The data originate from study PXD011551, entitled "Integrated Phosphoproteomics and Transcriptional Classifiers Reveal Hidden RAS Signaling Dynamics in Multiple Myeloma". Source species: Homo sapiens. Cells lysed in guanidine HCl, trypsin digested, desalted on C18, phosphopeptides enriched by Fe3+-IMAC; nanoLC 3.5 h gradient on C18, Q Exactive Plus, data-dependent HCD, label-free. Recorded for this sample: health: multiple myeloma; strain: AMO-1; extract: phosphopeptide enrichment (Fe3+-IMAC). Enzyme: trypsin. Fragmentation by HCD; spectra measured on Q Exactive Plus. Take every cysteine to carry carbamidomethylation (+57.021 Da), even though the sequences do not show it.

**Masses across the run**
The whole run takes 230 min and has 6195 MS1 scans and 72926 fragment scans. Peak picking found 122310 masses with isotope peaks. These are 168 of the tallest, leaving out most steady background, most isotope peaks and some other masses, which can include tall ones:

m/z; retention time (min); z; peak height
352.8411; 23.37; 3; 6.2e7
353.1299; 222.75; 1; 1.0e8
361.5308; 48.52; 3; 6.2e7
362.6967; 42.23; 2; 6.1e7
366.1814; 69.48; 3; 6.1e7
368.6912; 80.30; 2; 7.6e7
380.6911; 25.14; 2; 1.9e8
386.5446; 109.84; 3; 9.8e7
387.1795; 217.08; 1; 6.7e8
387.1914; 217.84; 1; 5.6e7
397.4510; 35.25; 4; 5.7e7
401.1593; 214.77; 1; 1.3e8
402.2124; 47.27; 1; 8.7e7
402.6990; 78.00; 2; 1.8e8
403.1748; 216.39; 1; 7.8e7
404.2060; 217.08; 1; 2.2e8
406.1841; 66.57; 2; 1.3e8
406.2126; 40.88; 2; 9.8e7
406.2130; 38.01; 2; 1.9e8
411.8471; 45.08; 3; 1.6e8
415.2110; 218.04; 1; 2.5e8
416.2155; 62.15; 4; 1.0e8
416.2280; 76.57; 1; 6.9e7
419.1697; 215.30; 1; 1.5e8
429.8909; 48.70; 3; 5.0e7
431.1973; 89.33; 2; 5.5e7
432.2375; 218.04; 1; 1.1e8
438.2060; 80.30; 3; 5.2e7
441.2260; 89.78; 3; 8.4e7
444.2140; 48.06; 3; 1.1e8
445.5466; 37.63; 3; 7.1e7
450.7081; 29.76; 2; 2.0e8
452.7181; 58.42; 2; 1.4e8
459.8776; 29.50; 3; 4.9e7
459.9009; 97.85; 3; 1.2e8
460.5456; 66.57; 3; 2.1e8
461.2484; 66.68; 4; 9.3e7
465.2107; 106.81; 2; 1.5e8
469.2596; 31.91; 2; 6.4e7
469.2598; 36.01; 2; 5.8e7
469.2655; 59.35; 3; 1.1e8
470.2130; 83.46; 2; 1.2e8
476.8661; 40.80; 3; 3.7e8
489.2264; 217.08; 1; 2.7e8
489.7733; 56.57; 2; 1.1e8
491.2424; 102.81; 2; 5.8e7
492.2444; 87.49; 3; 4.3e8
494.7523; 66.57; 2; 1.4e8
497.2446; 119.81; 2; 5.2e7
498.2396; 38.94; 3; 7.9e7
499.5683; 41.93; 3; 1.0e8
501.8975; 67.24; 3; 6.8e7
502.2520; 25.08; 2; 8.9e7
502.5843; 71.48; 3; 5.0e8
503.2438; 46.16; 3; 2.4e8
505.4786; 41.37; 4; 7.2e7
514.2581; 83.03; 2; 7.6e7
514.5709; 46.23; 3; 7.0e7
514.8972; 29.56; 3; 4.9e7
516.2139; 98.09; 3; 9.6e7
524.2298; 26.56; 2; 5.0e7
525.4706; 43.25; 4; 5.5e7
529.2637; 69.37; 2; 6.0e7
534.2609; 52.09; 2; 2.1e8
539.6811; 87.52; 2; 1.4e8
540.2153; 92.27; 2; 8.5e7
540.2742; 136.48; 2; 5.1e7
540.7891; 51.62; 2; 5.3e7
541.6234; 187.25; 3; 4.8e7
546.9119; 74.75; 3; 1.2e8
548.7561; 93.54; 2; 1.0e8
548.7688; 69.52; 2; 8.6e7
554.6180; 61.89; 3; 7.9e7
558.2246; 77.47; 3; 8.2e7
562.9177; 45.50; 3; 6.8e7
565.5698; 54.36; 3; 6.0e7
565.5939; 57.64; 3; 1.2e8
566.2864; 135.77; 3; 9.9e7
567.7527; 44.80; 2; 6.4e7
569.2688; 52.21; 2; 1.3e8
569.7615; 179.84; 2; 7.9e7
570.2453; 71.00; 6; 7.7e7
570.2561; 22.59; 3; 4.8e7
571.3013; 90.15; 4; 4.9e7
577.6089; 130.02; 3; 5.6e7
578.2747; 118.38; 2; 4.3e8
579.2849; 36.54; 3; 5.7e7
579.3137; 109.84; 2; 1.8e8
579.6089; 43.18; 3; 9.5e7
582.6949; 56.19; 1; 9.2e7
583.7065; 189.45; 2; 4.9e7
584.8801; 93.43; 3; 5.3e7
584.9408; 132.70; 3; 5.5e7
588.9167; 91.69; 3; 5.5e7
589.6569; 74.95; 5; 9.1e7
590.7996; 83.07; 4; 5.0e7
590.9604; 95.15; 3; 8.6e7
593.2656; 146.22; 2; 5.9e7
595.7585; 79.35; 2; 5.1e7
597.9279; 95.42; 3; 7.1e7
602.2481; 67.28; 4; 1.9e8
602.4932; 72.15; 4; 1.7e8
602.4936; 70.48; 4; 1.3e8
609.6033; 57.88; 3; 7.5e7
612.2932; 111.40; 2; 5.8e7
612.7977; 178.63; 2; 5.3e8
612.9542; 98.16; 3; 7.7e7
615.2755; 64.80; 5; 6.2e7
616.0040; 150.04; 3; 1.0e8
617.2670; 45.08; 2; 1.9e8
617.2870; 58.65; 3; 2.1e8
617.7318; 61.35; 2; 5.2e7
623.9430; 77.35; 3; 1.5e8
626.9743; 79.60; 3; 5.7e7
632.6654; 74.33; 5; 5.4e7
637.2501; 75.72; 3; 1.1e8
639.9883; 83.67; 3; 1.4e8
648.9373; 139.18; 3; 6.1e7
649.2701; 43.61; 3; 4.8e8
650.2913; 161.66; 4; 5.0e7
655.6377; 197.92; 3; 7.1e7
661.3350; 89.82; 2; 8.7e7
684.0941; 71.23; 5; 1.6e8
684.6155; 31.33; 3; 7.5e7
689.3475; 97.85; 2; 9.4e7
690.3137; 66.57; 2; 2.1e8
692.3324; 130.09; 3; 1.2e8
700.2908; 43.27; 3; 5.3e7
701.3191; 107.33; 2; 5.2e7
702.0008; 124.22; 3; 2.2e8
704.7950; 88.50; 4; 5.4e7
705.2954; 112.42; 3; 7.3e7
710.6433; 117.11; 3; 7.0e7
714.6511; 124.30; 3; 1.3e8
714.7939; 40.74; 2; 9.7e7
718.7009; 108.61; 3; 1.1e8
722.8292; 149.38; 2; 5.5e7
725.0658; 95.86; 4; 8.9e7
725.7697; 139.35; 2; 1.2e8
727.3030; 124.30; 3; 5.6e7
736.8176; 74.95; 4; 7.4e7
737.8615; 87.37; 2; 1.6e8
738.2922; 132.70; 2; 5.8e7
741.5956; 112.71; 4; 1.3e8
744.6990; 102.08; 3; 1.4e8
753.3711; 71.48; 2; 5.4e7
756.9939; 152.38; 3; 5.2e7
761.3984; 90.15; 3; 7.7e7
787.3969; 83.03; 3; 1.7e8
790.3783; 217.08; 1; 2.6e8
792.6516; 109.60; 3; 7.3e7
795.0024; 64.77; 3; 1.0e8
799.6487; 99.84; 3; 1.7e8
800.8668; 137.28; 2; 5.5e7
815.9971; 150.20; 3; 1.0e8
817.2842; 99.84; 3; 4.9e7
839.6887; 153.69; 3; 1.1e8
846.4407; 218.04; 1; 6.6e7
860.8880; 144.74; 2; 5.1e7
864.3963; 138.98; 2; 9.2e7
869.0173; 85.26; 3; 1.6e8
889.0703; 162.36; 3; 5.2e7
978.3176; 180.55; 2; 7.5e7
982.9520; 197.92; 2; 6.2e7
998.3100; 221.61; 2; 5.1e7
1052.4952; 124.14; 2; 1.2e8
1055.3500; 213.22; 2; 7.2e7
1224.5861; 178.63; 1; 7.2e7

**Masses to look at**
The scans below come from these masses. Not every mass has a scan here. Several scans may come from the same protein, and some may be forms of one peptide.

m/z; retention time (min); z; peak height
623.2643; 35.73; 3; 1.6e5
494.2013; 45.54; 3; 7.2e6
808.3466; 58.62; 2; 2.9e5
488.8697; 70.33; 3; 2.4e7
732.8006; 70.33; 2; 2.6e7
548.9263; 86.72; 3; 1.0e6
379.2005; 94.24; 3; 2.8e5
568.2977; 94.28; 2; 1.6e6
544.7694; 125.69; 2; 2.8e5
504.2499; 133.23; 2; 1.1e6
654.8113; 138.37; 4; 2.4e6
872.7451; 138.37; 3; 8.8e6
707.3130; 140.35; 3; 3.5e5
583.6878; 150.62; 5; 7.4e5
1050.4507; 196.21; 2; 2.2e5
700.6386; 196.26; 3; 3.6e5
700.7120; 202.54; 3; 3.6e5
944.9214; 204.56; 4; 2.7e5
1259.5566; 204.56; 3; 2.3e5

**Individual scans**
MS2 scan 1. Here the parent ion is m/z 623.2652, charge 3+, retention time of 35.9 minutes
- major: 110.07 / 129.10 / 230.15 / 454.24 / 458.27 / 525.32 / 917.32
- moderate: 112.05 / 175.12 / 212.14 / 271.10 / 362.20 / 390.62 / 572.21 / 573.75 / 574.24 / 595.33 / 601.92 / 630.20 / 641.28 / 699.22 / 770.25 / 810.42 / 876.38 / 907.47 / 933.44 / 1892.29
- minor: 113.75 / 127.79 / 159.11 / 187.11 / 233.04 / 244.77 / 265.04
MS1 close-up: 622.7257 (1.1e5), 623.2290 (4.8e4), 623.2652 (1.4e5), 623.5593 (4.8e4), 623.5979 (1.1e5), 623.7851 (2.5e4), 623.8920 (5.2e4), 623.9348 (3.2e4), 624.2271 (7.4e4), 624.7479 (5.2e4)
Hits: {"S[+79.9663]SGRSGSM[+15.9949]DPSGAHPSVR": "unlikely", "SSGRS[+79.9663]GSM[+15.9949]DPSGAHPSVR": "unlikely", "SSGRSGS[+79.9663]M[+15.9949]DPSGAHPSVR": "unlikely", "SS[+79.9663]GRSGSM[+15.9949]DPSGAHPSVR": "unlikely"}
The site of the modification is ambiguous.
Source protein: KH domain-containing, RNA-binding, signal transduction-associated protein 1 (KHDRBS1, Q07666)
Fragment annotation, taking the likeliest candidate:
mz,ion
175.12,y1
458.27,y4
595.33,y5
362.20,y7++
810.42,y8
907.47,y9
454.24,y9++
110.07,imm(H)

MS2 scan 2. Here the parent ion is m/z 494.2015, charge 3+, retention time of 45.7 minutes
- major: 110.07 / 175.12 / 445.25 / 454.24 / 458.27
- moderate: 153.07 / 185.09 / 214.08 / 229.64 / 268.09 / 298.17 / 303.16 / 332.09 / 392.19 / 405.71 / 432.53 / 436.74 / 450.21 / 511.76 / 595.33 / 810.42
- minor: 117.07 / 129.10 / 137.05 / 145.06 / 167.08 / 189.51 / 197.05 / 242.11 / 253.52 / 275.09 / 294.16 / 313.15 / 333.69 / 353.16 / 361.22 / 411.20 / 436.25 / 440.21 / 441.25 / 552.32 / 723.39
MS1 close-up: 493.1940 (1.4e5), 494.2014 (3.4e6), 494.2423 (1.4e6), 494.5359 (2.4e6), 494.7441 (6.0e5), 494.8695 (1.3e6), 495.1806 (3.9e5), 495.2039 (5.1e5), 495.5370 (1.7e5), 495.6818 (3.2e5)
Hits: {"SGS[+79.9663]M[+15.9949]DPSGAHPSVR": "likely", "S[+79.9663]GSM[+15.9949]DPSGAHPSVR": "unlikely"}
The site of the modification is ambiguous.
Source protein: KH domain-containing, RNA-binding, signal transduction-associated protein 1 (KHDRBS1, Q07666)
Fragment annotation, taking the likeliest candidate:
mz,ion
175.12,y1
361.22,y3
458.27,y4
229.64,y4++
595.33,y5
298.17,y5++
333.69,y6++
723.39,y7
810.42,y8
405.71,y8++
454.24,y9++
511.76,y10++
145.06,b2
441.25,y4-NH3
214.08,b3-H3PO4
117.07,a2
167.08,int(PS-H2O)
185.09,int(PS)
242.11,int(PSG)
313.15,int(PSGA)
353.16,int(SGAH)
450.21,int(PSGAH)
110.07,imm(H)

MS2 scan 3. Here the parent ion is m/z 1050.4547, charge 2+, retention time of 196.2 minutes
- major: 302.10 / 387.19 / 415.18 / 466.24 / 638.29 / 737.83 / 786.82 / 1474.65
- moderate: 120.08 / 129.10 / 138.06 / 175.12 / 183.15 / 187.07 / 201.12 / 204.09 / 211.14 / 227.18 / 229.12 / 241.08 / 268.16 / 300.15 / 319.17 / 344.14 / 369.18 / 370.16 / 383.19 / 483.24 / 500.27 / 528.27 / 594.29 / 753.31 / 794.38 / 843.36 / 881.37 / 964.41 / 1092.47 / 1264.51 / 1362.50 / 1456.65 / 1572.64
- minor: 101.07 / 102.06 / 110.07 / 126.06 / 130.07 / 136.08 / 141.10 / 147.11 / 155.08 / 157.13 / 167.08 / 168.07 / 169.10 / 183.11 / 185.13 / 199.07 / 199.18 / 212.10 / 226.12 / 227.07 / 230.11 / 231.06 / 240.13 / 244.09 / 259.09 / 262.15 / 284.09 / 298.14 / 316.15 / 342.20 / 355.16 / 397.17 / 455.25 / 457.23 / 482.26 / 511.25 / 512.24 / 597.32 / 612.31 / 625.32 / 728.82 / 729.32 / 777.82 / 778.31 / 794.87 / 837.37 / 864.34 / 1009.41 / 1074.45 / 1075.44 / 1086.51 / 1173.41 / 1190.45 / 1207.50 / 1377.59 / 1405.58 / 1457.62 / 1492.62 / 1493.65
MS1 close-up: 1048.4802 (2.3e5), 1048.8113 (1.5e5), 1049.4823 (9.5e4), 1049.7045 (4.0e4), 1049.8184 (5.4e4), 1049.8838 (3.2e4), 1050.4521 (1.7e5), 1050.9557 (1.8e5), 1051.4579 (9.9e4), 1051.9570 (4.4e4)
Hits: {"ADDLLPLGDQT[+79.9663]QDGDFGSR": "confident"}
Source protein: U4/U6.U5 tri-snRNP-associated protein 1 (SART1, O43290)
Fragment annotation:
mz,ion
175.12,y1
262.15,y2
319.17,y3
466.24,y4
638.29,y6
753.31,y7
881.37,y8
1190.45,y10
1362.50,y12
1572.64,y14
786.82,y14++
843.36,y15++
187.07,b2
302.10,b3
415.18,b4
528.27,b5
625.32,b6
864.34,y8-NH3
964.41,y9-H3PO4
1092.47,y10-H3PO4
1207.50,y11-H3PO4
1264.51,y12-H3PO4
1377.59,y13-H3PO4
1474.65,y14-H3PO4
737.83,y14-H3PO4++
777.82,y14-H2O++
778.31,y14-NH3++
794.38,y15-H3PO4++
284.09,b3-H2O
397.17,b4-H2O
387.19,a4
500.27,a5
597.32,a6
183.15,int(LP-CO)
199.18,int(LL-CO)
201.12,int(DL-CO)
211.14,int(LP)
227.18,int(LL)
229.12,int(DL)
231.06,int(DD)
244.09,int(DQ)
268.16,int(PLG)
342.20,int(DLL)
344.14,int(DDL)
383.19,int(PLGD)
457.23,int(DDLL)
511.25,int(PLGDQ)
101.07,imm(Q)
120.08,imm(F)

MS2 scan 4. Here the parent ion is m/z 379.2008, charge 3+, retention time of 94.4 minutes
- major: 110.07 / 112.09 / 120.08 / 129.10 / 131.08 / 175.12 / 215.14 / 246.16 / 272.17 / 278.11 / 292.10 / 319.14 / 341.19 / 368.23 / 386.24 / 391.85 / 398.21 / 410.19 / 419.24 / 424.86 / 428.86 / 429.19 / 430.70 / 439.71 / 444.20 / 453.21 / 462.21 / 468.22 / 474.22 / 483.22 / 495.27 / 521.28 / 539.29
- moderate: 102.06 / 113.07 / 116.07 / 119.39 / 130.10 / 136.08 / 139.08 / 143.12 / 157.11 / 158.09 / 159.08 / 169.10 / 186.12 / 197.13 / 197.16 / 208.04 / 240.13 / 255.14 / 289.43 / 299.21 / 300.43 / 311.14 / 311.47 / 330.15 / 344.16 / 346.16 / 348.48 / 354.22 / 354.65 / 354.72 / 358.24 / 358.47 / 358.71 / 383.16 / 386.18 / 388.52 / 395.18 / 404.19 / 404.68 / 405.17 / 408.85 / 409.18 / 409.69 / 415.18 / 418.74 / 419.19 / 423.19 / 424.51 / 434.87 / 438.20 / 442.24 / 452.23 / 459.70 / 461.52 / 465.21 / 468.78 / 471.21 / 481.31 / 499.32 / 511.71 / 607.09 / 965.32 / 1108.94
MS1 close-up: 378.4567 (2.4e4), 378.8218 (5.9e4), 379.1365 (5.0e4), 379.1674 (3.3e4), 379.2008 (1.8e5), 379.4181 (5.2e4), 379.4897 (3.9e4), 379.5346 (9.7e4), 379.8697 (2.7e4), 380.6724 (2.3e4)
Hits: {"KGSLLPTS[+79.9663]PR": "probable"}
Source protein: Isoform 2 of Bromodomain-containing protein 8 (BRD8, Q9H0E9-2) (or a close relative)
Fragment annotation:
mz,ion
175.12,y1
272.17,y2
319.14,y5++
186.12,b2
386.24,b4
499.32,b5
157.11,y1-H2O
158.09,y1-NH3
341.19,y3-H3PO4
442.24,y4-H3PO4
539.29,y5-H3PO4
169.10,b2-NH3
255.14,b3-H2O
368.23,b4-H2O
481.31,b5-H2O
358.24,a4
112.09,imm(R-NH3)

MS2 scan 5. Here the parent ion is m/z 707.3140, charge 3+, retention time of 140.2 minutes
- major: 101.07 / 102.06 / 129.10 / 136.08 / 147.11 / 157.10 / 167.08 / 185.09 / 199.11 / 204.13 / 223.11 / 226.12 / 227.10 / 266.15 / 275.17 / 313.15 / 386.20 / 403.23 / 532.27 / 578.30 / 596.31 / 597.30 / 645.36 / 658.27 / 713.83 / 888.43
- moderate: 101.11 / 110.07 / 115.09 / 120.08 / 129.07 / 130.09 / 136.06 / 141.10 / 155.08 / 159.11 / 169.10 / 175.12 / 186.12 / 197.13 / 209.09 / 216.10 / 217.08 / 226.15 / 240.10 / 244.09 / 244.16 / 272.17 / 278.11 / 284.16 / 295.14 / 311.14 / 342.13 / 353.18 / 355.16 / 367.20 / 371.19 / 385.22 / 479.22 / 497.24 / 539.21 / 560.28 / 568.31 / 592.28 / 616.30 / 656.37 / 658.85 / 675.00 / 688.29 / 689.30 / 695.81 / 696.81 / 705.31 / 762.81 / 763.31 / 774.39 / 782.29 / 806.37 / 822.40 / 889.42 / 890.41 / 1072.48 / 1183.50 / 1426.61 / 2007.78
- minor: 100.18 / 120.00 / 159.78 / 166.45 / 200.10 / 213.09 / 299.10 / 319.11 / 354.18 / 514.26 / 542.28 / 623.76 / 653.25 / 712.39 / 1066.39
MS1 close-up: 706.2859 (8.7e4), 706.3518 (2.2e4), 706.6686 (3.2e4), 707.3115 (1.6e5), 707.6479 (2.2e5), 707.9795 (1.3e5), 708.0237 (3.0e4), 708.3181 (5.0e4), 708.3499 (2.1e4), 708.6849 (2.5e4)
Hits: {"SPQPSVPEQS[+79.9663]DNELEQAGK": "confident"}
Source protein: N-acetyltransferase ESCO1 (ESCO1, Q5FWF5)
Fragment annotation:
mz,ion
147.11,y1
204.13,y2
275.17,y3
403.23,y4
532.27,y5
645.36,y6
774.39,y7
888.43,y8
762.81,y13++
185.09,b2
313.15,b3
497.24,b5
596.31,b6
822.40,b8
129.10,y1-H2O
130.09,y1-NH3
186.12,y2-H2O
385.22,y4-H2O
386.20,y4-NH3
514.26,y5-H2O
1072.48,y10-H3PO4
713.83,y13-H3PO4++
167.08,b2-H2O
295.14,b3-H2O
479.22,b5-H2O
578.30,b6-H2O
157.10,a2
568.31,a6
129.07,int(AG)
197.13,int(VP)
199.11,int(PE-CO)
200.10,int(QA)
209.09,int(PE-H2O)
216.10,int(NE-CO)
226.12,int(PQ)
227.10,int(PE)
244.09,int(NE)
266.15,int(PSV-H2O)
284.16,int(PSV)
353.18,int(LEQ-H2O)
355.16,int(PEQ)
371.19,int(LEQ)
101.07,imm(Q)
101.11,imm(K)
102.06,imm(E)
763.31,y13++ 13C

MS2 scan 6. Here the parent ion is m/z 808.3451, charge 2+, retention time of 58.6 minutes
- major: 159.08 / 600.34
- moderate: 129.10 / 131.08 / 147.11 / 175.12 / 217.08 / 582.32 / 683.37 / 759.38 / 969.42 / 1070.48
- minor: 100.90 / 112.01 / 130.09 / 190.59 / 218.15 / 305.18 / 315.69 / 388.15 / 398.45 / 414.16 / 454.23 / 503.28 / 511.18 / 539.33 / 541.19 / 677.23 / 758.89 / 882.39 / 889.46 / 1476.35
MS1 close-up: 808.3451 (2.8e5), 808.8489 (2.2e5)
Hits: {"SATDGNTSTT[+79.9663]PPTSAK": "probable"}
Source protein: Isoform 2 of Cullin-4B (CUL4B, Q13620-1) (or a close relative)
Fragment annotation:
mz,ion
147.11,y1
218.15,y2
305.18,y3
503.28,y5
600.34,y6
882.39,y8
969.42,y9
1070.48,y10
159.08,b2
129.10,y1-H2O
130.09,y1-NH3
582.32,y6-H2O
683.37,y7-H3PO4
414.16,b5-H2O
131.08,a2
217.08,int(TD)
388.15,int(TDGN)

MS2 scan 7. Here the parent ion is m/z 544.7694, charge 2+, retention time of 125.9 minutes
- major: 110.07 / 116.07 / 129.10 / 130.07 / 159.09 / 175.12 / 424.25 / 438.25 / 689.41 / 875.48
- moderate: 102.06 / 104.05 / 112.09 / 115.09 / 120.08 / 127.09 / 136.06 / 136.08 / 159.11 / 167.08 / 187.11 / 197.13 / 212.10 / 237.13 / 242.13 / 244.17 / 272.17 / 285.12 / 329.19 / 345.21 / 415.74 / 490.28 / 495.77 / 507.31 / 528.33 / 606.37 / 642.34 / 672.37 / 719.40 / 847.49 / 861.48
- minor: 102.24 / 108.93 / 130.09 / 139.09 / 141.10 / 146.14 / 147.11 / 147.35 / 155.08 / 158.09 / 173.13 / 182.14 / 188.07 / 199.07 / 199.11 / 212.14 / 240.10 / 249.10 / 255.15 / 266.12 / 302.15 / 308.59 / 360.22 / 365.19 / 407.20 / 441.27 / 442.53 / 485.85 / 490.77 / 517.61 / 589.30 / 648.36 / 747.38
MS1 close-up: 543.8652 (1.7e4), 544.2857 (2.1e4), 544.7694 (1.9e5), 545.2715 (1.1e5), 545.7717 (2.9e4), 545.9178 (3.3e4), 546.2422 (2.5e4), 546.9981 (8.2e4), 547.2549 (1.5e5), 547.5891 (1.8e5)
Hits: {"KIQHVT[+79.9663]WP": "confident"}
Source protein: Ashwin (C2orf49, Q9BVC5)
Fragment annotation:
mz,ion
116.07,y1
302.15,y2
507.31,b4
606.37,b5
490.28,b4-NH3
689.41,b6-H3PO4
345.21,b6-H3PO4++
875.48,b7-H3PO4
438.25,b7-H3PO4++
495.77,parent-H3PO4++
365.19,int(QHV)
110.07,imm(H)
159.09,imm(W)

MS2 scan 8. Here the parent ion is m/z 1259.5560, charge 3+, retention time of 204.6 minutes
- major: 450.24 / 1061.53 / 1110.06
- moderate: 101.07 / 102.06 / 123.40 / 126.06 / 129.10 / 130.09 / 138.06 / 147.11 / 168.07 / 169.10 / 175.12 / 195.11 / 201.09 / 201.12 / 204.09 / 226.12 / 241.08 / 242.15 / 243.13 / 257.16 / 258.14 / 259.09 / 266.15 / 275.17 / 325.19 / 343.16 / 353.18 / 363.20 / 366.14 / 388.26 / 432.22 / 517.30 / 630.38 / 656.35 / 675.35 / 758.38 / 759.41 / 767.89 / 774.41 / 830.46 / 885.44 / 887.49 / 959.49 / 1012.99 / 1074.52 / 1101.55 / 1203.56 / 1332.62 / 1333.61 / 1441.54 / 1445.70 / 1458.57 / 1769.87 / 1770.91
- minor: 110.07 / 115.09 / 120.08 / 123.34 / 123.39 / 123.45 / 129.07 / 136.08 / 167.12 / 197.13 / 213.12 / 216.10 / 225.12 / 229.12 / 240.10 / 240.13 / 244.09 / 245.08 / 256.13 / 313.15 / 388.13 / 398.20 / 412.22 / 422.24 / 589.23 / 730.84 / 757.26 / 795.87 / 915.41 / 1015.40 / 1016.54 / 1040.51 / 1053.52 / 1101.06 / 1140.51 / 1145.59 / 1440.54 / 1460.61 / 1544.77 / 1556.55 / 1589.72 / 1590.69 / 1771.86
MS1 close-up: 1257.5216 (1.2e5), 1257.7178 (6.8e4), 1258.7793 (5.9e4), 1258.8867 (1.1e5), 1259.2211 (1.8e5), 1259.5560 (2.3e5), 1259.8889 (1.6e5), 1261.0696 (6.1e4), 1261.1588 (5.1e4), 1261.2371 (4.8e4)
Hits: {"VENMDIS[+79.9663]DEEEGGAPPP[+15.9949]GSPQVLEEDEAELELQK": "likely", "VENMDIS[+79.9663]DEEEGGAPP[+15.9949]PGSPQVLEEDEAELELQK": "unlikely", "VENMDIS[+79.9663]DEEEGGAP[+15.9949]PPGSPQVLEEDEAELELQK": "unlikely"}
The site of the modification is ambiguous.
Source protein: U4/U6.U5 tri-snRNP-associated protein 1 (SART1, O43290)
Fragment annotation, taking the likeliest candidate:
mz,ion
147.11,y1
275.17,y2
388.26,y3
517.30,y4
630.38,y5
759.41,y6
830.46,y7
959.49,y8
1074.52,y9
1203.56,y10
1332.62,y11
1445.70,y12
1544.77,y13
1769.87,y15
885.44,y15++
229.12,b2
343.16,b3
589.23,b5
1556.55,b14
129.10,y1-H2O
130.09,y1-NH3
257.16,y2-H2O
258.14,y2-NH3
1053.52,y19-H2O++
1015.40,b9-H3PO4
1458.57,b14-H3PO4
201.12,a2
226.12,int(GAP)
244.09,int(EGG)
266.15,int(APP)
313.15,int(SPQ)
325.19,int(PQV)
388.13,int(EEE)
412.22,int(SPQV)
101.07,imm(Q)
102.06,imm(E)

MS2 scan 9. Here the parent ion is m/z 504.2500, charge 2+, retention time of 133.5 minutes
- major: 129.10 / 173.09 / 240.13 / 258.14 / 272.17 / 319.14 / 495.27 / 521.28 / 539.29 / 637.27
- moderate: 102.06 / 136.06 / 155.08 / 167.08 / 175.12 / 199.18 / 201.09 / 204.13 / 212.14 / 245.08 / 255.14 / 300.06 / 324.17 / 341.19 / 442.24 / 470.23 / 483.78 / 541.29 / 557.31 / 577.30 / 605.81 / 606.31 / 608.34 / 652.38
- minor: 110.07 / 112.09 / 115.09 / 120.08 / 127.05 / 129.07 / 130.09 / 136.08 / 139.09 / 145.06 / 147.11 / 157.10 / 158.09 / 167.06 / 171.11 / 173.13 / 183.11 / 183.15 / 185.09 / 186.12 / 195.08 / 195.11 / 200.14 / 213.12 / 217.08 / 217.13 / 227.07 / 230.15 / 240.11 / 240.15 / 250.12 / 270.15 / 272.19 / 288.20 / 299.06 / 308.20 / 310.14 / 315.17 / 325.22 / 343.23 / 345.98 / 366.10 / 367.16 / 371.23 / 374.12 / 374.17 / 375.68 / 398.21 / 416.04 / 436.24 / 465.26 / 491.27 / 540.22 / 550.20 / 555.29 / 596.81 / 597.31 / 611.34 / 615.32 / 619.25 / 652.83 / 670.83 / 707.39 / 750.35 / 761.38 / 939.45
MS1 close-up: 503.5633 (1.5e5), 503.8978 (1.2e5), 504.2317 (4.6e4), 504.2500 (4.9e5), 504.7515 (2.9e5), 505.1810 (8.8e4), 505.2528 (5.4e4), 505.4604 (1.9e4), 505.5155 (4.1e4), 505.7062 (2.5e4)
Relative to scan 4, the neutral mass is about 128.10 Da lighter. Shared peaks include scan 4's y1, y2 and y5++. Shifted by that mass: that scan's b4 to 258.14 (b3 here), b5 to 371.23 (b4 here).
Hits: {"GSLLPTS[+79.9663]PR": "probable"}
Source protein: Isoform 2 of Bromodomain-containing protein 8 (BRD8, Q9H0E9-2) (or a close relative)
Fragment annotation:
mz,ion
175.12,y1
272.17,y2
540.22,y4
637.27,y5
319.14,y5++
750.35,y6
375.68,y6++
145.06,b2
258.14,b3
371.23,b4
158.09,y1-NH3
255.14,y2-NH3
341.19,y3-H3PO4
442.24,y4-H3PO4
539.29,y5-H3PO4
270.15,y5-H3PO4++
310.14,y5-H2O++
652.38,y6-H3PO4
127.05,b2-H2O
240.13,b3-H2O
230.15,a3
343.23,a4
366.10,int(PTS[+79.9663])
112.09,imm(R-NH3)

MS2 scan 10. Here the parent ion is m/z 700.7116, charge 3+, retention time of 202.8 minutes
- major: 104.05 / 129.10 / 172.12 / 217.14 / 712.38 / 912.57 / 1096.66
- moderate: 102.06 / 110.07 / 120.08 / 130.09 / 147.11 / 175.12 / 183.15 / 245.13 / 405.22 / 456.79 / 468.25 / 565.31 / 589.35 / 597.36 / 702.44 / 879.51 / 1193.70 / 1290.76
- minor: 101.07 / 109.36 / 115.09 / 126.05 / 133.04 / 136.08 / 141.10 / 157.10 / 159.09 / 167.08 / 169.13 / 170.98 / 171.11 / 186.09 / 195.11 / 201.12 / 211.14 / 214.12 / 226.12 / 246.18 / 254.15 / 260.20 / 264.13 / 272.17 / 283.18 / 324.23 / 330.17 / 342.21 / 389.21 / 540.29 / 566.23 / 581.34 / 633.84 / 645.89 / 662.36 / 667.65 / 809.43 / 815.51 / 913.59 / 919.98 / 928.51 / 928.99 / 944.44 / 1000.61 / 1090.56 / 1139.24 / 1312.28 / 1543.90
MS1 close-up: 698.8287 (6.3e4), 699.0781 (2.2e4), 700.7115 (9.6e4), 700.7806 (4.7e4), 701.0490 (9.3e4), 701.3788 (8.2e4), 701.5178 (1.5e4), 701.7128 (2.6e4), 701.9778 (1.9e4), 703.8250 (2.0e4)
Hits: {"MLGQKAT[+79.9663]PPPSPLLSELLK": "confident"}
Source protein: Isoform 2 of Bromodomain-containing protein 8 (BRD8, Q9H0E9-2) (or a close relative)
Fragment annotation:
mz,ion
147.11,y1
260.20,y2
589.35,y5
702.44,y6
815.51,y7
912.57,y8
456.79,y8++
1096.66,y10
1193.70,y11
597.36,y11++
1290.76,y12
645.89,y12++
928.51,y17++
245.13,b2
129.10,y1-H2O
130.09,y1-NH3
879.51,y17-H3PO4++
919.98,y17-NH3++
540.29,b5-H2O
712.38,b7-H3PO4
809.43,b8-H3PO4
405.22,b8-H3PO4++
1090.56,b11-H3PO4
217.14,a2
171.11,int(LG)
183.15,int(PL-CO)
186.09,int(GQ)
195.11,int(PP)
201.12,int(LS)
211.14,int(PL)
324.23,int(PLL)
330.17,int(LSE)
101.07,imm(Q)
102.06,imm(E)
104.05,imm(M)

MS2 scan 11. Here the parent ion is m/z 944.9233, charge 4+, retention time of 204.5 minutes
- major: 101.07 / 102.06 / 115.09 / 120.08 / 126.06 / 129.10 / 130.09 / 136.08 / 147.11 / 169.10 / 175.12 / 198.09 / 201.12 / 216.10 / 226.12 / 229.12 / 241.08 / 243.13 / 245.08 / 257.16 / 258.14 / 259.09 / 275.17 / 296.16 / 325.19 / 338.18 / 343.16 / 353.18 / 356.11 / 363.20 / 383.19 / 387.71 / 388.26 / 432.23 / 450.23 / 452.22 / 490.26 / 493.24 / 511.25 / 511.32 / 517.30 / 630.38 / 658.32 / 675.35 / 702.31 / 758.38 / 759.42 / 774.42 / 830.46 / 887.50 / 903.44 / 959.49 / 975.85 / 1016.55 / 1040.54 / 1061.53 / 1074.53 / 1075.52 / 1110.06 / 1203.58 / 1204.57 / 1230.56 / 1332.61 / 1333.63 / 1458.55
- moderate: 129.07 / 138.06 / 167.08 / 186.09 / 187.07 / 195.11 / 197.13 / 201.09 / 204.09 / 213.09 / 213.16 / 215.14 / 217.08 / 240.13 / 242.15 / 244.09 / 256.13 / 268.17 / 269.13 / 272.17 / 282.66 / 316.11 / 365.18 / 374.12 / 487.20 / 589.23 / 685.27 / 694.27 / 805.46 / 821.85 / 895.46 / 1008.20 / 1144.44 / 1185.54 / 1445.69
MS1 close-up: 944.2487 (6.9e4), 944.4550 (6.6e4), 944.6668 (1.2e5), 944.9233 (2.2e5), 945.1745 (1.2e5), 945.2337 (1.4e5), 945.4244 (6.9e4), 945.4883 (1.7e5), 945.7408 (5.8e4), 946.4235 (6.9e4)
Hits: {"VENMDIS[+79.9663]DEEEGGAPPP[+15.9949]GSPQVLEEDEAELELQK": "possible", "VENM[+15.9949]DIS[+79.9663]DEEEGGAPPPGSPQVLEEDEAELELQK": "unlikely", "VENM[+15.9949]DISDEEEGGAPPPGS[+79.9663]PQVLEEDEAELELQK": "unlikely"}
The site of the modification is ambiguous.
Source protein: U4/U6.U5 tri-snRNP-associated protein 1 (SART1, O43290), if the peptide is right
Fragment annotation, taking the likeliest candidate:
mz,ion
147.11,y1
275.17,y2
388.26,y3
517.30,y4
630.38,y5
759.42,y6
830.46,y7
1074.53,y9
1203.58,y10
1332.61,y11
1445.69,y12
229.12,b2
343.16,b3
589.23,b5
702.31,b6
129.10,y1-H2O
130.09,y1-NH3
257.16,y2-H2O
258.14,y2-NH3
1144.44,b10-H3PO4
201.12,a2
186.09,int(GGA)
226.12,int(GAP)
244.09,int(EGG)
316.11,int(EEG)
325.19,int(PQV)
356.11,int(DEE-H2O)
374.12,int(DEE)
487.20,int(LEED)
101.07,imm(Q)
102.06,imm(E)

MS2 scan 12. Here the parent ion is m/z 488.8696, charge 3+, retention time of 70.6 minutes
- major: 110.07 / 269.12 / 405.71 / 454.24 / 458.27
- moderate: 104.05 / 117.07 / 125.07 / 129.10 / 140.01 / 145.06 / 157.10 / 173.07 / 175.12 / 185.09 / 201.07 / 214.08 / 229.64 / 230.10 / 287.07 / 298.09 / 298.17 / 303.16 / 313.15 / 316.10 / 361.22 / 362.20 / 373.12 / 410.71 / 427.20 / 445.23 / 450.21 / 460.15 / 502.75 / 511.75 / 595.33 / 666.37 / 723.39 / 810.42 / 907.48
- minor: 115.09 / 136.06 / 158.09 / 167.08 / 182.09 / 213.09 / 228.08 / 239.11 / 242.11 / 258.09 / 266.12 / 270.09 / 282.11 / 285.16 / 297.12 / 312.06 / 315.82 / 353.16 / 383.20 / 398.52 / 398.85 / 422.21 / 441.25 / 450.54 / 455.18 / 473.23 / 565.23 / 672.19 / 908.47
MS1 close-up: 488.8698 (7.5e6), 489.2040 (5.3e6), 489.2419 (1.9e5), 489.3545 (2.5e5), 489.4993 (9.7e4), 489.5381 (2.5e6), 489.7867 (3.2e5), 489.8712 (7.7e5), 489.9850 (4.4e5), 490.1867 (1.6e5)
Hits: {"SGS[+79.9663]MDPSGAHPSVR": "probable", "S[+79.9663]GSMDPSGAHPSVR": "unlikely"}
The site of the modification is ambiguous.
Source protein: KH domain-containing, RNA-binding, signal transduction-associated protein 1 (KHDRBS1, Q07666)
Fragment annotation, taking the likeliest candidate:
mz,ion
175.12,y1
361.22,y3
458.27,y4
229.64,y4++
595.33,y5
298.17,y5++
666.37,y6
723.39,y7
362.20,y7++
810.42,y8
405.71,y8++
907.48,y9
454.24,y9++
511.75,y10++
145.06,b2
312.06,b3
158.09,y1-NH3
441.25,y4-NH3
445.23,y9-H2O++
502.75,y10-H2O++
214.08,b3-H3PO4
460.15,b5-H3PO4
455.18,b10-H3PO4++
117.07,a2
157.10,int(PS-CO)
167.08,int(PS-H2O)
185.09,int(PS)
213.09,int(DP)
242.11,int(PSG)
266.12,int(GAH)
313.15,int(PSGA)
353.16,int(SGAH)
450.21,int(PSGAH)
104.05,imm(M)
110.07,imm(H)

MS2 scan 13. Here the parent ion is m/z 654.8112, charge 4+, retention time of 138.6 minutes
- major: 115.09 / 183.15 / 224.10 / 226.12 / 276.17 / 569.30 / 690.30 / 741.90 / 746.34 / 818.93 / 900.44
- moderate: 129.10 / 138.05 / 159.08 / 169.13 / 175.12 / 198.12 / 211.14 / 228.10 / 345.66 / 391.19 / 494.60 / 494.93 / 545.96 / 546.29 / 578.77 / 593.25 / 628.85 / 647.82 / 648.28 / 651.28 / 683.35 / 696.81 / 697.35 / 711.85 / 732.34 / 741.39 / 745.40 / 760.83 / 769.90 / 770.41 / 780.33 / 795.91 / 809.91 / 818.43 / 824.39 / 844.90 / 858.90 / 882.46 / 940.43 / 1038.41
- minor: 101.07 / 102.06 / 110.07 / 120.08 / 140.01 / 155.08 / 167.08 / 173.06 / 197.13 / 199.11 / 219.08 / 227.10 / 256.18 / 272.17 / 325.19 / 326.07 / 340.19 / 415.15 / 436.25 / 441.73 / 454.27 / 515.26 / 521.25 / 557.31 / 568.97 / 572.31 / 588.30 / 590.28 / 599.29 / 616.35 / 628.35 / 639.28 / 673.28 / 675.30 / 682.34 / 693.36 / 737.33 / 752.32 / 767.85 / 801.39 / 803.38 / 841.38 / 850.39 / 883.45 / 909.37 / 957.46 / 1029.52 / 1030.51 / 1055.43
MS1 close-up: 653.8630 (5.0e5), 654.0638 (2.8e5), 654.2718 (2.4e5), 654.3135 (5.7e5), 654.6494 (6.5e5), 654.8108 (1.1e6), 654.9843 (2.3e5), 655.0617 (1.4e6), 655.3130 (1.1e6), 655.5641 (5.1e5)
Hits: {"RVS[+79.9663]EVEEEKEPVPQPLPSDDTR": "confident"}
Source protein: U4/U6.U5 tri-snRNP-associated protein 1 (SART1, O43290)
Fragment annotation:
mz,ion
175.12,y1
276.17,y2
391.19,y3
593.25,y5
690.30,y6
345.66,y6++
803.38,y7
900.44,y8
256.18,b2
651.28,b5
780.33,b6
909.37,b7
1038.41,b8
648.28,b10++
696.81,b11++
746.34,b12++
858.90,b14++
673.28,y6-NH3
120.08,b2-NH3++
682.34,b6-H3PO4
940.43,b8-H3PO4
599.29,b10-H3PO4++
639.28,b10-H2O++
647.82,b11-H3PO4++
697.35,b12-H3PO4++
737.33,b12-H2O++
809.91,b14-H3PO4++
850.39,b14-NH3++
169.13,int(PV-CO)
183.15,int(PL-CO)
197.13,int(PV)
198.12,int(PQ-CO)
199.11,int(EP-CO)
211.14,int(PL)
226.12,int(PQ)
227.10,int(EP)
415.15,int(PSDD)
436.25,int(PQPL)
454.27,int(KEPV)
101.07,imm(Q)
102.06,imm(E)

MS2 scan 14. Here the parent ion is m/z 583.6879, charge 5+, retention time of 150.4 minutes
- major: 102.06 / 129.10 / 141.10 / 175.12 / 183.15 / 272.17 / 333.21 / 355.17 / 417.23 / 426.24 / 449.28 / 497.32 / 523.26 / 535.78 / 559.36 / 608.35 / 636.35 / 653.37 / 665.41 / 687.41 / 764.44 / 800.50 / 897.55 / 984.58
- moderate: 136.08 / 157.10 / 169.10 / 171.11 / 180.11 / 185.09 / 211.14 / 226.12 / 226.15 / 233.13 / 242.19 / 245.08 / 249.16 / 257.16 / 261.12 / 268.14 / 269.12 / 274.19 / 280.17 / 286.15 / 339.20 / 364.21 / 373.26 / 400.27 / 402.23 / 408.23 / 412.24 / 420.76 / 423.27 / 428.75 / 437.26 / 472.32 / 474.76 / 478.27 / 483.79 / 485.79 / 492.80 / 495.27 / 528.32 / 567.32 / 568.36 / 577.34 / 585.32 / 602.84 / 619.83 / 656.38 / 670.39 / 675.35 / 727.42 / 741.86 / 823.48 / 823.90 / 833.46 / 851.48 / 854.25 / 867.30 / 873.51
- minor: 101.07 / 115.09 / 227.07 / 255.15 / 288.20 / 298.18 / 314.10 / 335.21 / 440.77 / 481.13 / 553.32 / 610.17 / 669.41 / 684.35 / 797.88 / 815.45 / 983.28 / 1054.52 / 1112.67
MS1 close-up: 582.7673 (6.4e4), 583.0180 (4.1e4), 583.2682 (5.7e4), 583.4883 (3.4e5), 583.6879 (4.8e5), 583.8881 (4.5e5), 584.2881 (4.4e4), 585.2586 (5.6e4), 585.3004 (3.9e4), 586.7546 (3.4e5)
Hits: {"KKKPDYLPYAEDES[+79.9663]VDDLAQQKPR with an M+1 precursor": "confident"}
Source protein: U4/U6.U5 tri-snRNP-associated protein 1 (SART1, O43290)
Fragment annotation:
mz,ion
175.12,y1
272.17,y2
400.27,y3
528.32,y4
656.38,y5
727.42,y6
364.21,y6++
420.76,y7++
478.27,y8++
535.78,y9++
585.32,y10++
129.10,b2++
437.26,b7++
485.79,b8++
567.32,b9++
602.84,b10++
402.23,b10+++
255.15,y2-NH3
823.48,y7-NH3
412.24,y7-NH3++
619.83,y11-H3PO4++
684.35,y12-H3PO4++
741.86,y13-H3PO4++
428.75,b7-NH3++
823.90,b14-H3PO4++
101.07,imm(Q)
102.06,imm(E)
136.08,imm(Y)

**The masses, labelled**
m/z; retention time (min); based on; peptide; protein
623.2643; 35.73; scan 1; S[+79.9663]SGRSGSM[+15.9949]DPSGAHPSVR (site uncertain); KHDRBS1
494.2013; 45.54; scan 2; SGS[+79.9663]M[+15.9949]DPSGAHPSVR (site uncertain); KHDRBS1
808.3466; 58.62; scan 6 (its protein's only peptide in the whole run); SATDGNTSTT[+79.9663]PPTSAK; CUL4B (or a close relative) (rests on one peptide)
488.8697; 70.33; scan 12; SGS[+79.9663]MDPSGAHPSVR (site uncertain); KHDRBS1
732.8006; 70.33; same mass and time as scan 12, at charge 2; SGS[+79.9663]MDPSGAHPSVR (site uncertain); KHDRBS1
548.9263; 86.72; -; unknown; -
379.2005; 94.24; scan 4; KGSLLPTS[+79.9663]PR; BRD8 (or a close relative)
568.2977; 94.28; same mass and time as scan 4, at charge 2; KGSLLPTS[+79.9663]PR; BRD8 (or a close relative)
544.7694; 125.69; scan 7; KIQHVT[+79.9663]WP; C2orf49
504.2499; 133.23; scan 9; GSLLPTS[+79.9663]PR; BRD8 (or a close relative)
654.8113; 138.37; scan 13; RVS[+79.9663]EVEEEKEPVPQPLPSDDTR; SART1
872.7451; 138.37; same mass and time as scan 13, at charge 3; RVS[+79.9663]EVEEEKEPVPQPLPSDDTR; SART1
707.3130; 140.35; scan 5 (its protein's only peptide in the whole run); SPQPSVPEQS[+79.9663]DNELEQAGK; ESCO1 (rests on one peptide)
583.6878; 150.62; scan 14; KKKPDYLPYAEDES[+79.9663]VDDLAQQKPR with an M+1 precursor; SART1
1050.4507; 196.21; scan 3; ADDLLPLGDQT[+79.9663]QDGDFGSR; SART1
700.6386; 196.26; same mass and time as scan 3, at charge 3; ADDLLPLGDQT[+79.9663]QDGDFGSR; SART1
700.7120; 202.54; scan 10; MLGQKAT[+79.9663]PPPSPLLSELLK; BRD8 (or a close relative)
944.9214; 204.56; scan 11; VENMDIS[+79.9663]DEEEGGAPPP[+15.9949]GSPQVLEEDEAELELQK (uncertain); SART1, if the peptide is right
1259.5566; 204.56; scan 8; VENMDIS[+79.9663]DEEEGGAPPP[+15.9949]GSPQVLEEDEAELELQK (site uncertain); SART1

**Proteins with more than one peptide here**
- Scans 1, 2 and 12: 2 peptides of KH domain-containing, RNA-binding, signal transduction-associated protein 1 (KHDRBS1, Q07666). These scans cover residues 14-31 of its 443 residues.
- Scans 3, 8, 13 and 14: 4 peptides of U4/U6.U5 tri-snRNP-associated protein 1 (SART1, O43290). These scans cover residues 308-331, 420-438 and 446-501 of its 800 residues. Scan 11 may belong here too.
- Scans 4, 9 and 10: 3 peptides of Isoform 2 of Bromodomain-containing protein 8 (BRD8, Q9H0E9-2). These scans cover residues 258-286 of its 951 residues. Each could also come from a close relative.